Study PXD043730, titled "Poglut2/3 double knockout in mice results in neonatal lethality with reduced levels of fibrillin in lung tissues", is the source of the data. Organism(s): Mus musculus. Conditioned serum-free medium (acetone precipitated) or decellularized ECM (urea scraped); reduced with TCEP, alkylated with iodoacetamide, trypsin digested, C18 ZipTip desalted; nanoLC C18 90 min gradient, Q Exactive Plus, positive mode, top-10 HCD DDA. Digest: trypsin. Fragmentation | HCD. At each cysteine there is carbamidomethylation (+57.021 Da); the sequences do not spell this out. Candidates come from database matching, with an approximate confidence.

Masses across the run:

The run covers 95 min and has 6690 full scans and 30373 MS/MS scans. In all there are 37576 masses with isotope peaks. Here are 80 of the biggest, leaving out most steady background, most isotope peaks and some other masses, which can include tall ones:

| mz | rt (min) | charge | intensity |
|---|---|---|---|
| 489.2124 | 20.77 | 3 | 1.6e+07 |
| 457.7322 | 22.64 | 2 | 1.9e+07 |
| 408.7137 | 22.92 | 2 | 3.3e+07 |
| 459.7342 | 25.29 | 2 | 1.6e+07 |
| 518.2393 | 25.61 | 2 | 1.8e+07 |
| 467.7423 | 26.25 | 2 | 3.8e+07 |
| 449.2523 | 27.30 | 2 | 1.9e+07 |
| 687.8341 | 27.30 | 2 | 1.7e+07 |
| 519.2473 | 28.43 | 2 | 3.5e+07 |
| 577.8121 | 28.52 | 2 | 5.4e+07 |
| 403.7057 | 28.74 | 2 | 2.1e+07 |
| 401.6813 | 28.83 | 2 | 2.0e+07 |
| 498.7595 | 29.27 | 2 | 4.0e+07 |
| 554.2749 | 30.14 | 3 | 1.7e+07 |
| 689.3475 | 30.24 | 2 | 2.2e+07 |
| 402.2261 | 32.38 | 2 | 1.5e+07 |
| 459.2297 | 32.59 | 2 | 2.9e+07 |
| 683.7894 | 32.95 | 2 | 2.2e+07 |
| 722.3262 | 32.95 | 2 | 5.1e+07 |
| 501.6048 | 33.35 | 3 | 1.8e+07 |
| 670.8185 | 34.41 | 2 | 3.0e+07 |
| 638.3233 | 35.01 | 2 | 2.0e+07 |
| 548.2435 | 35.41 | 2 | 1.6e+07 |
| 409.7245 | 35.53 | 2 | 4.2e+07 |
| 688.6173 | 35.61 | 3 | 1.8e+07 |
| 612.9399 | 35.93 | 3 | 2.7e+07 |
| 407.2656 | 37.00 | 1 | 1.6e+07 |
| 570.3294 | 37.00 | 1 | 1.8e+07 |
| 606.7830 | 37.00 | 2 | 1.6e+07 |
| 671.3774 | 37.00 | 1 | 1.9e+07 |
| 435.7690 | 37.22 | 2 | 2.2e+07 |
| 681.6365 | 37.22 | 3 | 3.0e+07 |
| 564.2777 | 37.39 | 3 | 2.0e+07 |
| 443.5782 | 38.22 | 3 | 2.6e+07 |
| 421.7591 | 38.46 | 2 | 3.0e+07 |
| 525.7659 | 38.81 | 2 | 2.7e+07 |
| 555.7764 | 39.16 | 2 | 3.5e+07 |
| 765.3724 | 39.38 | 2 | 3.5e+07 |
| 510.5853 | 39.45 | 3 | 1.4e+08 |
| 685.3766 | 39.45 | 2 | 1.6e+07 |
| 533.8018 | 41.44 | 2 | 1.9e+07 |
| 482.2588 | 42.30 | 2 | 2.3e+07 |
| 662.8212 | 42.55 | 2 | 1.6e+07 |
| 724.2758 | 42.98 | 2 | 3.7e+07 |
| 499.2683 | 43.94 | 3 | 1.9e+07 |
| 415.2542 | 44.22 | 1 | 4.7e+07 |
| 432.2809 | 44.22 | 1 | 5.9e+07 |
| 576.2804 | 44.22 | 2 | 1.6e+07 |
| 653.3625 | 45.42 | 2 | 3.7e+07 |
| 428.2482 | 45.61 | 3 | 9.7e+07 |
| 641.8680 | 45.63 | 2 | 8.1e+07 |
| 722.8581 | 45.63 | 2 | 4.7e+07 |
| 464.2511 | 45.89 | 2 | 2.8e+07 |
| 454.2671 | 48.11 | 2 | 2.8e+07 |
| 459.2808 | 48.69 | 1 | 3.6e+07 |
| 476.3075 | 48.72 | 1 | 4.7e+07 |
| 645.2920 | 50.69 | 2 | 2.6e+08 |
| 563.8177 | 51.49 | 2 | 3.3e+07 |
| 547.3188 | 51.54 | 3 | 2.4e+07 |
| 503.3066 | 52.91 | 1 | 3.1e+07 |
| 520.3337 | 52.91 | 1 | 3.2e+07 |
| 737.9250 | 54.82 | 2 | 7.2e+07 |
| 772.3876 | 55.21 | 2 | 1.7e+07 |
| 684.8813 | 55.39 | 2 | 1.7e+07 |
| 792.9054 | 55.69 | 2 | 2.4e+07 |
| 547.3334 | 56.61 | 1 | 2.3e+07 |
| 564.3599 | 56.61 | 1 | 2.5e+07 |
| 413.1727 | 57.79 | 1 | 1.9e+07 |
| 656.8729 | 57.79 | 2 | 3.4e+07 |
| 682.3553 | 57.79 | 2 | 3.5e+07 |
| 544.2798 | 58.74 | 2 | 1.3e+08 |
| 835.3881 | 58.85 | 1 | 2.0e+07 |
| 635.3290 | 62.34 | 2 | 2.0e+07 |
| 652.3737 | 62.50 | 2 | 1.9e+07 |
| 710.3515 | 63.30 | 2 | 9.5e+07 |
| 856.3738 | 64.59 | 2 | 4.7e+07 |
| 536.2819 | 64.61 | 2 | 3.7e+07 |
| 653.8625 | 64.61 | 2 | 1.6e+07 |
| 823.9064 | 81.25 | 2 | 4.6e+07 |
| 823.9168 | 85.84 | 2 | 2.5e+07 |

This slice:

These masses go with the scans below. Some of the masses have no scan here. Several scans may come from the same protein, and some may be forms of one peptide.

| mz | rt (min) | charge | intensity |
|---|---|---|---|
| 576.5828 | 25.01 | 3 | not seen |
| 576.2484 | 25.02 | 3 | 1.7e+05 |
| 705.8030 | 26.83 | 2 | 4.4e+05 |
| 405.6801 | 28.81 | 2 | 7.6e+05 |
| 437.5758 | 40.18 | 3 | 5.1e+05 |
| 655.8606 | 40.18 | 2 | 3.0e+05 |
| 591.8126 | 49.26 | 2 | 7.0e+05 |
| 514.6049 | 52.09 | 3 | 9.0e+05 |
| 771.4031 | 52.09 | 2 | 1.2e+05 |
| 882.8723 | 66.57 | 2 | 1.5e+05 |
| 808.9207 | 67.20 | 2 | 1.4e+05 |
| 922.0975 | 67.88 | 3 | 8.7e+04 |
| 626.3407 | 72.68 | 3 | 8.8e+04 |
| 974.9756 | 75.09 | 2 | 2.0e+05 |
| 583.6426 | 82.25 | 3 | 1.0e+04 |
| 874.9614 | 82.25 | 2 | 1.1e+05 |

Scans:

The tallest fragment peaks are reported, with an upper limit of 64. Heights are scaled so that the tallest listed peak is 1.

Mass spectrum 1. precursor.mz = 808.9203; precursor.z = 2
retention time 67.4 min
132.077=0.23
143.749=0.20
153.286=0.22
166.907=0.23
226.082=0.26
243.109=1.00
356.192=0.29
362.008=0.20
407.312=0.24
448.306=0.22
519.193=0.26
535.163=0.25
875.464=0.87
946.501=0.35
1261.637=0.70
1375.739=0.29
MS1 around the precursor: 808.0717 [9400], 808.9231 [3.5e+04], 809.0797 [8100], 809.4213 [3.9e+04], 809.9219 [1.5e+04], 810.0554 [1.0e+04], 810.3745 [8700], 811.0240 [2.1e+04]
Fragment matches: {"y8": 875.46, "y9": 946.50, "y12": 1261.64, "b2": 243.11, "b3": 356.19, "b2-17": 226.08}
Top hit: NQISDIAPDAFQGLK - fairly confident

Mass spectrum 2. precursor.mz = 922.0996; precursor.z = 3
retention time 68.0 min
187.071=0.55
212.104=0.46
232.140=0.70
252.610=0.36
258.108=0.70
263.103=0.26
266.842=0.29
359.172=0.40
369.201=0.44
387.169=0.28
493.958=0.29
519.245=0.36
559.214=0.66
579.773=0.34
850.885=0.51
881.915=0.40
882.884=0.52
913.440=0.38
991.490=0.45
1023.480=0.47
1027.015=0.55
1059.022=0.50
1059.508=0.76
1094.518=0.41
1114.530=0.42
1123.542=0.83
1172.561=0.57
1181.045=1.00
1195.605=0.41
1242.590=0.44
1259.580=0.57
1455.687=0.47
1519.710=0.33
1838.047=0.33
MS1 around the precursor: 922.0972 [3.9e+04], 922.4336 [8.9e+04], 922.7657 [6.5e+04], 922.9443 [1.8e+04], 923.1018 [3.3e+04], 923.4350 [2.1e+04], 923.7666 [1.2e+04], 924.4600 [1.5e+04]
Fragment matches: {"y2": 232.14, "y3": 369.20, "y10^2": 579.77, "y11": 1259.58, "y13": 1519.71, "y18^2": 1023.48, "y19^2": 1059.02, "y20^2": 1094.52, "b2": 187.07, "b3": 258.11, "y18-64^2": 991.49, "y19-64^2": 1027.02, "y21-17^2": 1114.53, "b4-18": 387.17, "b6-18": 559.21}
Top hit: EGAFDGAAGVQELM[Oxidation]LTGNQLETM[Oxidation]HGR - fairly confident

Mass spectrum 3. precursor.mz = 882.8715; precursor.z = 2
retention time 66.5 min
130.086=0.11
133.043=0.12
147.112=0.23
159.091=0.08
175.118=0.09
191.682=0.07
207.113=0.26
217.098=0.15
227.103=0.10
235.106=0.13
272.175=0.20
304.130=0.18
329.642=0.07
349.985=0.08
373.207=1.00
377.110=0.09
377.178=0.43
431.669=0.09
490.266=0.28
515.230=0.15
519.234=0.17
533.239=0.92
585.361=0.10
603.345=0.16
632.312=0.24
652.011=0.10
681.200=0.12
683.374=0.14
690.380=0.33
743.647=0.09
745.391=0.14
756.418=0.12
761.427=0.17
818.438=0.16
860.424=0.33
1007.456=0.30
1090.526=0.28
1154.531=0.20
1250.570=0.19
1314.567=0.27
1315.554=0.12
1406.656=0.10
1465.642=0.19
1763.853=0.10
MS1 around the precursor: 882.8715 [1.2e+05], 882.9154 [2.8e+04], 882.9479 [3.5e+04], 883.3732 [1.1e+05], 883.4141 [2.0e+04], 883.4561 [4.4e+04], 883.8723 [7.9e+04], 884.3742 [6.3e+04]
Fragment matches: {"y1": 147.11, "y3": 373.21, "y4": 533.24, "y5": 632.31, "y6": 745.39, "y7": 860.42, "y8": 1007.46, "y9": 1154.53, "y10": 1314.57, "b2": 235.11, "y1-17": 130.09, "y4-18": 515.23, "y9-64": 1090.53, "b2-18": 217.10, "b3-18": 304.13, "a2": 207.11, "PE internal": 227.10, "SEC internal": 377.11, "C(cam) immonium": 133.04}
Top hit: FSSECFM[Oxidation]DLVCPEK - confident

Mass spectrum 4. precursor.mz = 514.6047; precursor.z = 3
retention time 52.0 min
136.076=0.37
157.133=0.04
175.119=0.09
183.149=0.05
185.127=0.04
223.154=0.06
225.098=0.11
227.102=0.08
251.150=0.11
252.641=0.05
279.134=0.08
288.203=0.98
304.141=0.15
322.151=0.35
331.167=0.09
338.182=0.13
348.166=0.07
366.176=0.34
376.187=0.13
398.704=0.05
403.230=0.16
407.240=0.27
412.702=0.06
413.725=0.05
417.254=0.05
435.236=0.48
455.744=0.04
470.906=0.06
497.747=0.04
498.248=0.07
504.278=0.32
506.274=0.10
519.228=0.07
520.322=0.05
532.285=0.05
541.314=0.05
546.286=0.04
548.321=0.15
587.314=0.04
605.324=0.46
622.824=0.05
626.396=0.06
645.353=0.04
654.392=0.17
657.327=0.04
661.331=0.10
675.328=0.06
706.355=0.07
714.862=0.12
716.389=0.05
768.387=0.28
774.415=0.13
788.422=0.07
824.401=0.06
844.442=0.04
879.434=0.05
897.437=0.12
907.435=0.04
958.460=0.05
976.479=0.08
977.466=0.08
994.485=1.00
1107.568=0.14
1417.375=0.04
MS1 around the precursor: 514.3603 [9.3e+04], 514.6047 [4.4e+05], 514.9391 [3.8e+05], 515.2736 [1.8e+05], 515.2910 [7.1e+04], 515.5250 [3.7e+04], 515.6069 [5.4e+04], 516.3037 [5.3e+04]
Fragment matches: {"y1": 175.12, "y2": 288.20, "y3": 403.23, "y4": 504.28, "y4^2": 252.64, "y5": 605.32, "y6": 768.39, "y7": 897.44, "y8": 994.49, "y8^2": 497.75, "y9": 1107.57, "y10^2": 622.82, "y12^2": 714.86, "b4": 435.24, "b5": 548.32, "b7": 774.42, "y5-18": 587.31, "y6-17^2": 376.19, "y7-18": 879.43, "y8-18": 976.48, "y8-17": 977.47, "y11-18^2": 657.33, "y12-17^2": 706.36, "a2": 183.15, "a4": 407.24, "a5": 520.32, "HL-28 internal": 223.15, "SH internal": 225.10, "PE internal": 227.10, "HL internal": 251.15, "PSH-18 internal": 304.14, "PSH internal": 322.15, "SHL internal": 338.18, "PSHLP internal": 532.29, "PSHLPE internal": 661.33, "Y immonium": 136.08}
Top hit: IPSHLPEYTTDLR - confident

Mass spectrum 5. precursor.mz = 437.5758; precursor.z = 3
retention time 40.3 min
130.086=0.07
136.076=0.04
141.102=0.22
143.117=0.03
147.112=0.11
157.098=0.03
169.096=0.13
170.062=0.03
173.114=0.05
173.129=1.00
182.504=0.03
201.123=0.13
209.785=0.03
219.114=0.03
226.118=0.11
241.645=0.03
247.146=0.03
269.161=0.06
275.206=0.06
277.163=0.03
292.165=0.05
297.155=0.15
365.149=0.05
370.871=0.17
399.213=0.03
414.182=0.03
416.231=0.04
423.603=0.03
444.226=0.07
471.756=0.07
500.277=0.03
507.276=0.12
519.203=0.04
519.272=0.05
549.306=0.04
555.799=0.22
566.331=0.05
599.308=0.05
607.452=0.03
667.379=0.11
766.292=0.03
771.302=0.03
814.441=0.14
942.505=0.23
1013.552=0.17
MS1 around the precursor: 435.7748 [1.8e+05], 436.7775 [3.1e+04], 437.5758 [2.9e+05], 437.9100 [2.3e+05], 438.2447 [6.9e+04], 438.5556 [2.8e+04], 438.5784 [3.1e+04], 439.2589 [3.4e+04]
Fragment matches: {"y1": 147.11, "y2": 275.21, "y4": 566.33, "y5": 667.38, "y6": 814.44, "y8": 942.51, "y8^2": 471.76, "y9": 1013.55, "y9^2": 507.28, "y10^2": 555.80, "y10^3": 370.87, "b2": 201.12, "y1-17": 130.09, "y4-17": 549.31, "y6-17^2": 399.21, "a2": 173.13, "PA-28 internal": 141.10, "PA internal": 169.10, "AF internal": 219.11, "PAG internal": 226.12, "YK internal": 292.17, "PAGA internal": 297.16, "PAGAF internal": 444.23, "Y immonium": 136.08}
Top hit: SIPAGAFTQYKK - confident

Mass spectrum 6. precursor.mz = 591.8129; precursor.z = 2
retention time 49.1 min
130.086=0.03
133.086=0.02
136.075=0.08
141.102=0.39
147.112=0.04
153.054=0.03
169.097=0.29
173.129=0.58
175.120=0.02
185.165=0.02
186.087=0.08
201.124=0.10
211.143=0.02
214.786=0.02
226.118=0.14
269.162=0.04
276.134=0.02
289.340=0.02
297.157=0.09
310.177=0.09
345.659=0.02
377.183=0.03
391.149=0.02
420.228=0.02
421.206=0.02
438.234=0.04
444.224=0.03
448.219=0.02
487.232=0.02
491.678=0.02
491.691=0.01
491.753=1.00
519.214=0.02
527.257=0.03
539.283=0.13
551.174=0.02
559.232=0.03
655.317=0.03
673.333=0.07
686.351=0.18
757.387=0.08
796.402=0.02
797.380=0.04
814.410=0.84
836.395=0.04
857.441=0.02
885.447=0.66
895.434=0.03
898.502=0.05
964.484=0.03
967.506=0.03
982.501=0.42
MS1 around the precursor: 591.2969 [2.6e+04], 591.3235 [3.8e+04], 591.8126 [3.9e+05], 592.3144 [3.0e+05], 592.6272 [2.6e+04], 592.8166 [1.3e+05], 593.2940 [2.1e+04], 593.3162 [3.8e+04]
Against scan 5, the neutral mass is about 128.09 Da lighter. The peaks in common include that scan's b2 and y1. Shifted by that mass: that scan's y4 to 438.23 (y3 here), y5 to 539.28 (y4 here), y6 to 686.35 (y5 here), y8 to 814.41 (y7 here), y9 to 885.45 (y8 here).
Fragment matches: {"y1": 147.11, "y2": 310.18, "y3": 438.23, "y4": 539.28, "y5": 686.35, "y6": 757.39, "y7": 814.41, "y8": 885.45, "y9": 982.50, "y9^2": 491.75, "b2": 201.12, "y1-17": 130.09, "y3-17": 421.21, "y7-18": 796.40, "y7-17": 797.38, "y9-18": 964.48, "a2": 173.13, "PA-28 internal": 141.10, "PA internal": 169.10, "IP internal": 211.14, "PAG internal": 226.12, "GAF internal": 276.13, "PAGA internal": 297.16, "FTQ internal": 377.18, "PAGAF internal": 444.22, "AFTQ internal": 448.22, "Y immonium": 136.08}
Top hit: SIPAGAFTQYK - confident

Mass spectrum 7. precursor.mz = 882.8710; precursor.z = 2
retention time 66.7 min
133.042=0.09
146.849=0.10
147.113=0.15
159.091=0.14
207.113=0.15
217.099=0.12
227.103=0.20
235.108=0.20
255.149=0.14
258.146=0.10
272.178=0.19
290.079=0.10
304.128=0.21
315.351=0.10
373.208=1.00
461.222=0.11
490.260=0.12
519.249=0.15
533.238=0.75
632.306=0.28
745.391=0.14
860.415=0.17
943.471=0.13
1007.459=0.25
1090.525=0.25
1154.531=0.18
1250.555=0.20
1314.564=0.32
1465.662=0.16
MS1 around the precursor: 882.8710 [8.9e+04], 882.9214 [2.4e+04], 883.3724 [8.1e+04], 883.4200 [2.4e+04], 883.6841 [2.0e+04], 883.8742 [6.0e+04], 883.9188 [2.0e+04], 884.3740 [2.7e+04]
Same precursor as scan 3 and at about the same time. Shared peaks include scan 3's y3, y4, y5, y6, y7, y8, y9 and y10.
Fragment matches: {"y1": 147.11, "y3": 373.21, "y4": 533.24, "y5": 632.31, "y6": 745.39, "y7": 860.42, "y8": 1007.46, "y9": 1154.53, "y10": 1314.56, "b2": 235.11, "y2-18": 258.15, "y9-64": 1090.53, "y10-64": 1250.56, "b2-18": 217.10, "b3-18": 304.13, "a2": 207.11, "PE internal": 227.10, "EC internal": 290.08, "C(cam) immonium": 133.04}
Top hit: FSSECFM[Oxidation]DLVCPEK - confident

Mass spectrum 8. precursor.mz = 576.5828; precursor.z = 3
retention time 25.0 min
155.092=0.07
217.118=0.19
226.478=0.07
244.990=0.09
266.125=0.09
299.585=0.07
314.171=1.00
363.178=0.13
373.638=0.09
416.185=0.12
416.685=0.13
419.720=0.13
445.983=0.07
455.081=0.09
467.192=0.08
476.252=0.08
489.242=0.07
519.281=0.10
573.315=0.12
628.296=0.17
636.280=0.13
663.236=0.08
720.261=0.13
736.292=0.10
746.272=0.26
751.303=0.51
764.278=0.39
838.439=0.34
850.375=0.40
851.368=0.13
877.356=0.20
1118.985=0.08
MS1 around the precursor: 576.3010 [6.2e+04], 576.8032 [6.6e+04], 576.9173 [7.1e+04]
Fragment matches: {"y4": 476.25, "y5": 636.28, "y6": 751.30, "y7": 850.38, "b5": 663.24, "b6": 764.28, "b7": 877.36, "y7-18^2": 416.69, "b6-18": 746.27, "b6-18^2": 373.64, "a6": 736.29}
Top hit: CRCEGTIVDCSNQK selected as M+1 - fairly confident

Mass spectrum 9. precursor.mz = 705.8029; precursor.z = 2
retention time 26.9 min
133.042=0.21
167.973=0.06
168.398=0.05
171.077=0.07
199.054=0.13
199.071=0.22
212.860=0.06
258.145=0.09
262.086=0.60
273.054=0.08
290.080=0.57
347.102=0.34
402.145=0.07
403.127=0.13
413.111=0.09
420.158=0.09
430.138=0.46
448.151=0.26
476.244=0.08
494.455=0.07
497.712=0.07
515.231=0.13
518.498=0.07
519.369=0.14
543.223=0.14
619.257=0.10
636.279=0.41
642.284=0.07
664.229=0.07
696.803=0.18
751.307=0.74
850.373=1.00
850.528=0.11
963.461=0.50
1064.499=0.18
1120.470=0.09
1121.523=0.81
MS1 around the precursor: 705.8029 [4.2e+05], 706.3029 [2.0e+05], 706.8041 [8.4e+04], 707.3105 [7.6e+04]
Fragment matches: {"y4": 476.24, "y5": 636.28, "y6": 751.31, "y7": 850.37, "y8": 963.46, "y9": 1064.50, "y10": 1121.52, "b2": 290.08, "b3": 347.10, "b4": 448.15, "y2-17": 258.15, "y5-17": 619.26, "b4-18": 430.14, "b5-18": 543.22, "b6-18": 642.28, "a1": 133.04, "a2": 262.09, "a4": 420.16, "prec-18^2": 696.80}
Top hit: CEGTIVDCSNQK - confident

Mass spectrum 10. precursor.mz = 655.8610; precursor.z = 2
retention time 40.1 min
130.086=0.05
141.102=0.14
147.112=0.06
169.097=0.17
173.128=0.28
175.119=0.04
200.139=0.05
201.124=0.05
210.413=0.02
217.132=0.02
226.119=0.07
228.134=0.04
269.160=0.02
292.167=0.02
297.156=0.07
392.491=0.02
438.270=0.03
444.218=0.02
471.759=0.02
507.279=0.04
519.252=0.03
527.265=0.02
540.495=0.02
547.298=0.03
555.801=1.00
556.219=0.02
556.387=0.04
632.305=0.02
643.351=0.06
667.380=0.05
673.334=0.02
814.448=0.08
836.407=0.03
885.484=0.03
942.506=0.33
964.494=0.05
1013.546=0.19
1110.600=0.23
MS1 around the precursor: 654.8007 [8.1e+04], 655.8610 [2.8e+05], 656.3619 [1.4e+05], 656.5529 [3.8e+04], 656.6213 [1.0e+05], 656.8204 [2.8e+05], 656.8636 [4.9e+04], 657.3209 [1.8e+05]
Same neutral mass as scan 5, in a different charge state and at about the same time. The peaks in common include scan 5's y1, y5, y6, y8, y8^2, y9, y9^2 and y10^2.
Fragment matches: {"y1": 147.11, "y3": 438.27, "y5": 667.38, "y6": 814.45, "y7": 885.48, "y8": 942.51, "y8^2": 471.76, "y9": 1013.55, "y9^2": 507.28, "y10": 1110.60, "y10^2": 555.80, "b2": 201.12, "y1-17": 130.09, "a2": 173.13, "PA-28 internal": 141.10, "PA internal": 169.10, "PAG internal": 226.12, "YK internal": 292.17, "PAGA internal": 297.16}
Top hit: SIPAGAFTQYKK - confident

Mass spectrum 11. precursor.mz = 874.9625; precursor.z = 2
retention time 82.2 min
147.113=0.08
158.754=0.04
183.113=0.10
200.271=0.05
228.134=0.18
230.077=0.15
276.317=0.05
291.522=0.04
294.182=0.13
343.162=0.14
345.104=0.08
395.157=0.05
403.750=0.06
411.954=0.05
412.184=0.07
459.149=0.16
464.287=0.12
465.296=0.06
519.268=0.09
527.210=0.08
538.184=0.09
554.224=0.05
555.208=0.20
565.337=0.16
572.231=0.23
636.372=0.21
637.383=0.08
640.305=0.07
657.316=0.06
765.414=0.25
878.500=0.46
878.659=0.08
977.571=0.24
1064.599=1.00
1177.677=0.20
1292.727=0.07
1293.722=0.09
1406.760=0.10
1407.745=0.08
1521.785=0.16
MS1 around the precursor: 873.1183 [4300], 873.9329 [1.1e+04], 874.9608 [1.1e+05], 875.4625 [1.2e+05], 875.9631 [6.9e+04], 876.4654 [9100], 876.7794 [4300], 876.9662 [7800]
Fragment matches: {"y1": 147.11, "y2": 294.18, "y4": 464.29, "y5": 565.34, "y6": 636.37, "y7": 765.41, "y8": 878.50, "y9": 977.57, "y10": 1064.60, "y11": 1177.68, "y13": 1406.76, "y14": 1521.79, "b2": 228.13, "b3": 343.16, "b5": 572.23, "b5-18": 554.22, "b5-17": 555.21, "ND internal": 230.08, "DND internal": 345.10, "NDND internal": 459.15}
Top hit: LNDNDISVLEATGIFK - confident

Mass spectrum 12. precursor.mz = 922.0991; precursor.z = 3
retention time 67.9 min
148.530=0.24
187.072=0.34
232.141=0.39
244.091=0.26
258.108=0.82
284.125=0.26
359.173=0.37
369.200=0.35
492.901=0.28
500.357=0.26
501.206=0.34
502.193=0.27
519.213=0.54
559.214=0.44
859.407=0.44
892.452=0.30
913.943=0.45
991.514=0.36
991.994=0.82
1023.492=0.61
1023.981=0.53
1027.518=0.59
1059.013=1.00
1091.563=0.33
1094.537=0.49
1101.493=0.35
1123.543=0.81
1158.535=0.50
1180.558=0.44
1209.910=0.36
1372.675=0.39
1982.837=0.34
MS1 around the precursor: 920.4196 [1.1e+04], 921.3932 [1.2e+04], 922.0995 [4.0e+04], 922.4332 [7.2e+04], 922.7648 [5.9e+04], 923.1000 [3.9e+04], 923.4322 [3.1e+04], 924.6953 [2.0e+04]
Same precursor as scan 2 and at about the same time. Shared peaks include scan 2's b2, b3, y2, y3, y18^2, y19^2 and y20^2.
Fragment matches: {"y2": 232.14, "y3": 369.20, "y7": 859.41, "y10": 1158.54, "y12": 1372.68, "y18^2": 1023.49, "y19^2": 1059.01, "y20^2": 1094.54, "y22^2": 1180.56, "b2": 187.07, "b3": 258.11, "b5-18": 502.19, "b6-18": 559.21, "DGA internal": 244.09}
Top hit: EGAFDGAAGVQELM[Oxidation]LTGNQLETM[Oxidation]HGR - fairly confident

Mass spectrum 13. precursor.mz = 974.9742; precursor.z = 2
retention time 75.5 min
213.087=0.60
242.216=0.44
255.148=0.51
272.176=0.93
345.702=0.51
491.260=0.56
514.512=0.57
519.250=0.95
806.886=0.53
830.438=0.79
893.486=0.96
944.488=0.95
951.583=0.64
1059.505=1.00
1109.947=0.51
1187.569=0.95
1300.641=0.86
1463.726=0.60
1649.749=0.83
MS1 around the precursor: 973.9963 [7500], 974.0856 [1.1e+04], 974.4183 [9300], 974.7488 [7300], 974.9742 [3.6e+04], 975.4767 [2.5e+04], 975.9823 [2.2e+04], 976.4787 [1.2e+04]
Fragment matches: {"y5": 491.26, "y8": 830.44, "y9": 944.49, "y10": 1059.51, "y11": 1187.57, "y12": 1300.64, "y13": 1463.73, "y15": 1649.75, "a2": 272.18}
Top hit: WLADYLQDNPIETSGAR - confident

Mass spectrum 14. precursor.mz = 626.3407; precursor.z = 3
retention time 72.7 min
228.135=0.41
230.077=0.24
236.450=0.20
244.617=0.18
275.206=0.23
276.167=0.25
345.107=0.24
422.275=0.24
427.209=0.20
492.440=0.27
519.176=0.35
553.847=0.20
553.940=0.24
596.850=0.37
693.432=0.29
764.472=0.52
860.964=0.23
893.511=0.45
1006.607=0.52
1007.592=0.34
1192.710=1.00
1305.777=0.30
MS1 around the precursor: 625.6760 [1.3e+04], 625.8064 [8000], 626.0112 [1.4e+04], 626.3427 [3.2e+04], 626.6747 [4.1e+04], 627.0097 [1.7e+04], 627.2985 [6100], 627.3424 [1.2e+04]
Relative to scan 11, the neutral mass is about 128.09 Da heavier. Shared peaks include scan 11's b2. Shifted by that mass: scan 11's y1 to 275.21 (y2 here), y2 to 422.28 (y3 here), y5 to 693.43 (y6 here), y6 to 764.47 (y7 here), y7 to 893.51 (y8 here).
Fragment matches: {"y2": 275.21, "y3": 422.28, "y6": 693.43, "y7": 764.47, "y8": 893.51, "y9": 1006.61, "y11": 1192.71, "y11^2": 596.85, "y12": 1305.78, "b2": 228.14, "ND internal": 230.08, "DND internal": 345.11}
Top hit: LNDNDISVLEATGIFKK - confident

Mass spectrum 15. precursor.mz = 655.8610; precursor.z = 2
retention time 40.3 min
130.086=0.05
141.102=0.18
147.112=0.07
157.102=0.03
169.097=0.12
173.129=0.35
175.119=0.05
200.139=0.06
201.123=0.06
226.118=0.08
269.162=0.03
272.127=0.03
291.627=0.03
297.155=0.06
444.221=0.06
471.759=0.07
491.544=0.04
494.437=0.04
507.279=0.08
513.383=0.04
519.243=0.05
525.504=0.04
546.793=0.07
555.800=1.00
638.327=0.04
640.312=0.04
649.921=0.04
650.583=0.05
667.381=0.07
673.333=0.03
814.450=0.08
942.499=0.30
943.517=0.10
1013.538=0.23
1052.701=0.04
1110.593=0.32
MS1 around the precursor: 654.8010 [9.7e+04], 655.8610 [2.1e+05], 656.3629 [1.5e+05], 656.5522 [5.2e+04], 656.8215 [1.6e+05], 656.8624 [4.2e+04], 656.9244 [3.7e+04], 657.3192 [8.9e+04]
The same precursor as scan 10 and at about the same time. Recurring here: that scan's y5, y6, y8, y8^2, y9, y9^2, y10 and y10^2.
Fragment matches: {"y1": 147.11, "y5": 667.38, "y6": 814.45, "y8": 942.50, "y8^2": 471.76, "y9": 1013.54, "y9^2": 507.28, "y10": 1110.59, "y10^2": 555.80, "b2": 201.12, "y1-17": 130.09, "y10-18^2": 546.79, "a2": 173.13, "PA-28 internal": 141.10, "PA internal": 169.10, "PAG internal": 226.12, "PAGA internal": 297.16, "PAGAF internal": 444.22}
Top hit: SIPAGAFTQYKK - confident

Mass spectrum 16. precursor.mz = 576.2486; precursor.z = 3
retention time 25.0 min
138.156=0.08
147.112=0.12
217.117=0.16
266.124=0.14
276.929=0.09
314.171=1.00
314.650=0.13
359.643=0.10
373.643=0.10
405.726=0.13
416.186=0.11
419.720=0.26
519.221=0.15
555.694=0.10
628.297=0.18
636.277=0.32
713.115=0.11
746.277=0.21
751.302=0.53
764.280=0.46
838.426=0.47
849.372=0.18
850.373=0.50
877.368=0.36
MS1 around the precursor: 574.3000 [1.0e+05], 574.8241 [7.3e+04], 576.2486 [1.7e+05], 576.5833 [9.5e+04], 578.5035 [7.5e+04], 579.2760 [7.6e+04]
Relative to scan 9, this peptide measures about 316.13 Da heavier. Recurring here: scan 9's y5, y6 and y7. Moved by the same mass: that scan's b4 to 764.28 (b6 here).
Fragment matches: {"y1": 147.11, "y5": 636.28, "y6": 751.30, "y7": 850.37, "b6": 764.28, "b7": 877.37, "b6-18": 746.28, "b6-18^2": 373.64, "a7": 849.37}
Top hit: CRCEGTIVDCSNQK - fairly confident

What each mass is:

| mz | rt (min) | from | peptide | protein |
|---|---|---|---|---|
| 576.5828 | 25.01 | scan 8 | CRCEGTIVDCSNQK selected as M+1 | Slit3 |
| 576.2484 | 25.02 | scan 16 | CRCEGTIVDCSNQK | Slit3 |
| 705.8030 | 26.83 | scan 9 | CEGTIVDCSNQK | Slit3 |
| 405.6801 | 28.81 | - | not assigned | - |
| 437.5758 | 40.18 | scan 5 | SIPAGAFTQYKK | Slit3 |
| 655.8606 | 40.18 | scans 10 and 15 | SIPAGAFTQYKK | Slit3 |
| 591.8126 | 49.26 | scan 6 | SIPAGAFTQYK | Slit3 |
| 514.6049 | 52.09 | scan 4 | IPSHLPEYTTDLR | Slit3 |
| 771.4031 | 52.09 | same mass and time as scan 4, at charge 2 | IPSHLPEYTTDLR | Slit3 |
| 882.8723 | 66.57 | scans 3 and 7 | FSSECFM[Oxidation]DLVCPEK | Slit3 |
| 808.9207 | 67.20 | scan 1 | NQISDIAPDAFQGLK | Slit3 |
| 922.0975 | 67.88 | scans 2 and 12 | EGAFDGAAGVQELM[Oxidation]LTGNQLETM[Oxidation]HGR | Slit3 |
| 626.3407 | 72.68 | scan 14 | LNDNDISVLEATGIFKK | Slit3 |
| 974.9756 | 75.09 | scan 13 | WLADYLQDNPIETSGAR | Slit3 |
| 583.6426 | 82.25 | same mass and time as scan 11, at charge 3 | LNDNDISVLEATGIFK | Slit3 |
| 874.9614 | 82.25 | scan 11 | LNDNDISVLEATGIFK | Slit3 |

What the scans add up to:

- Scans 1, 2, 3, 4, 5, 6, 7, 8, 9, 10, 11, 12, 13, 14, 15 and 16: 11 peptides of Slit homolog 3 protein (Slit3, Q9WVB4). These scans cover residues 321-332, 341-355, 447-463, 495-522, 526-555 and 574-599 of its 1523 residues.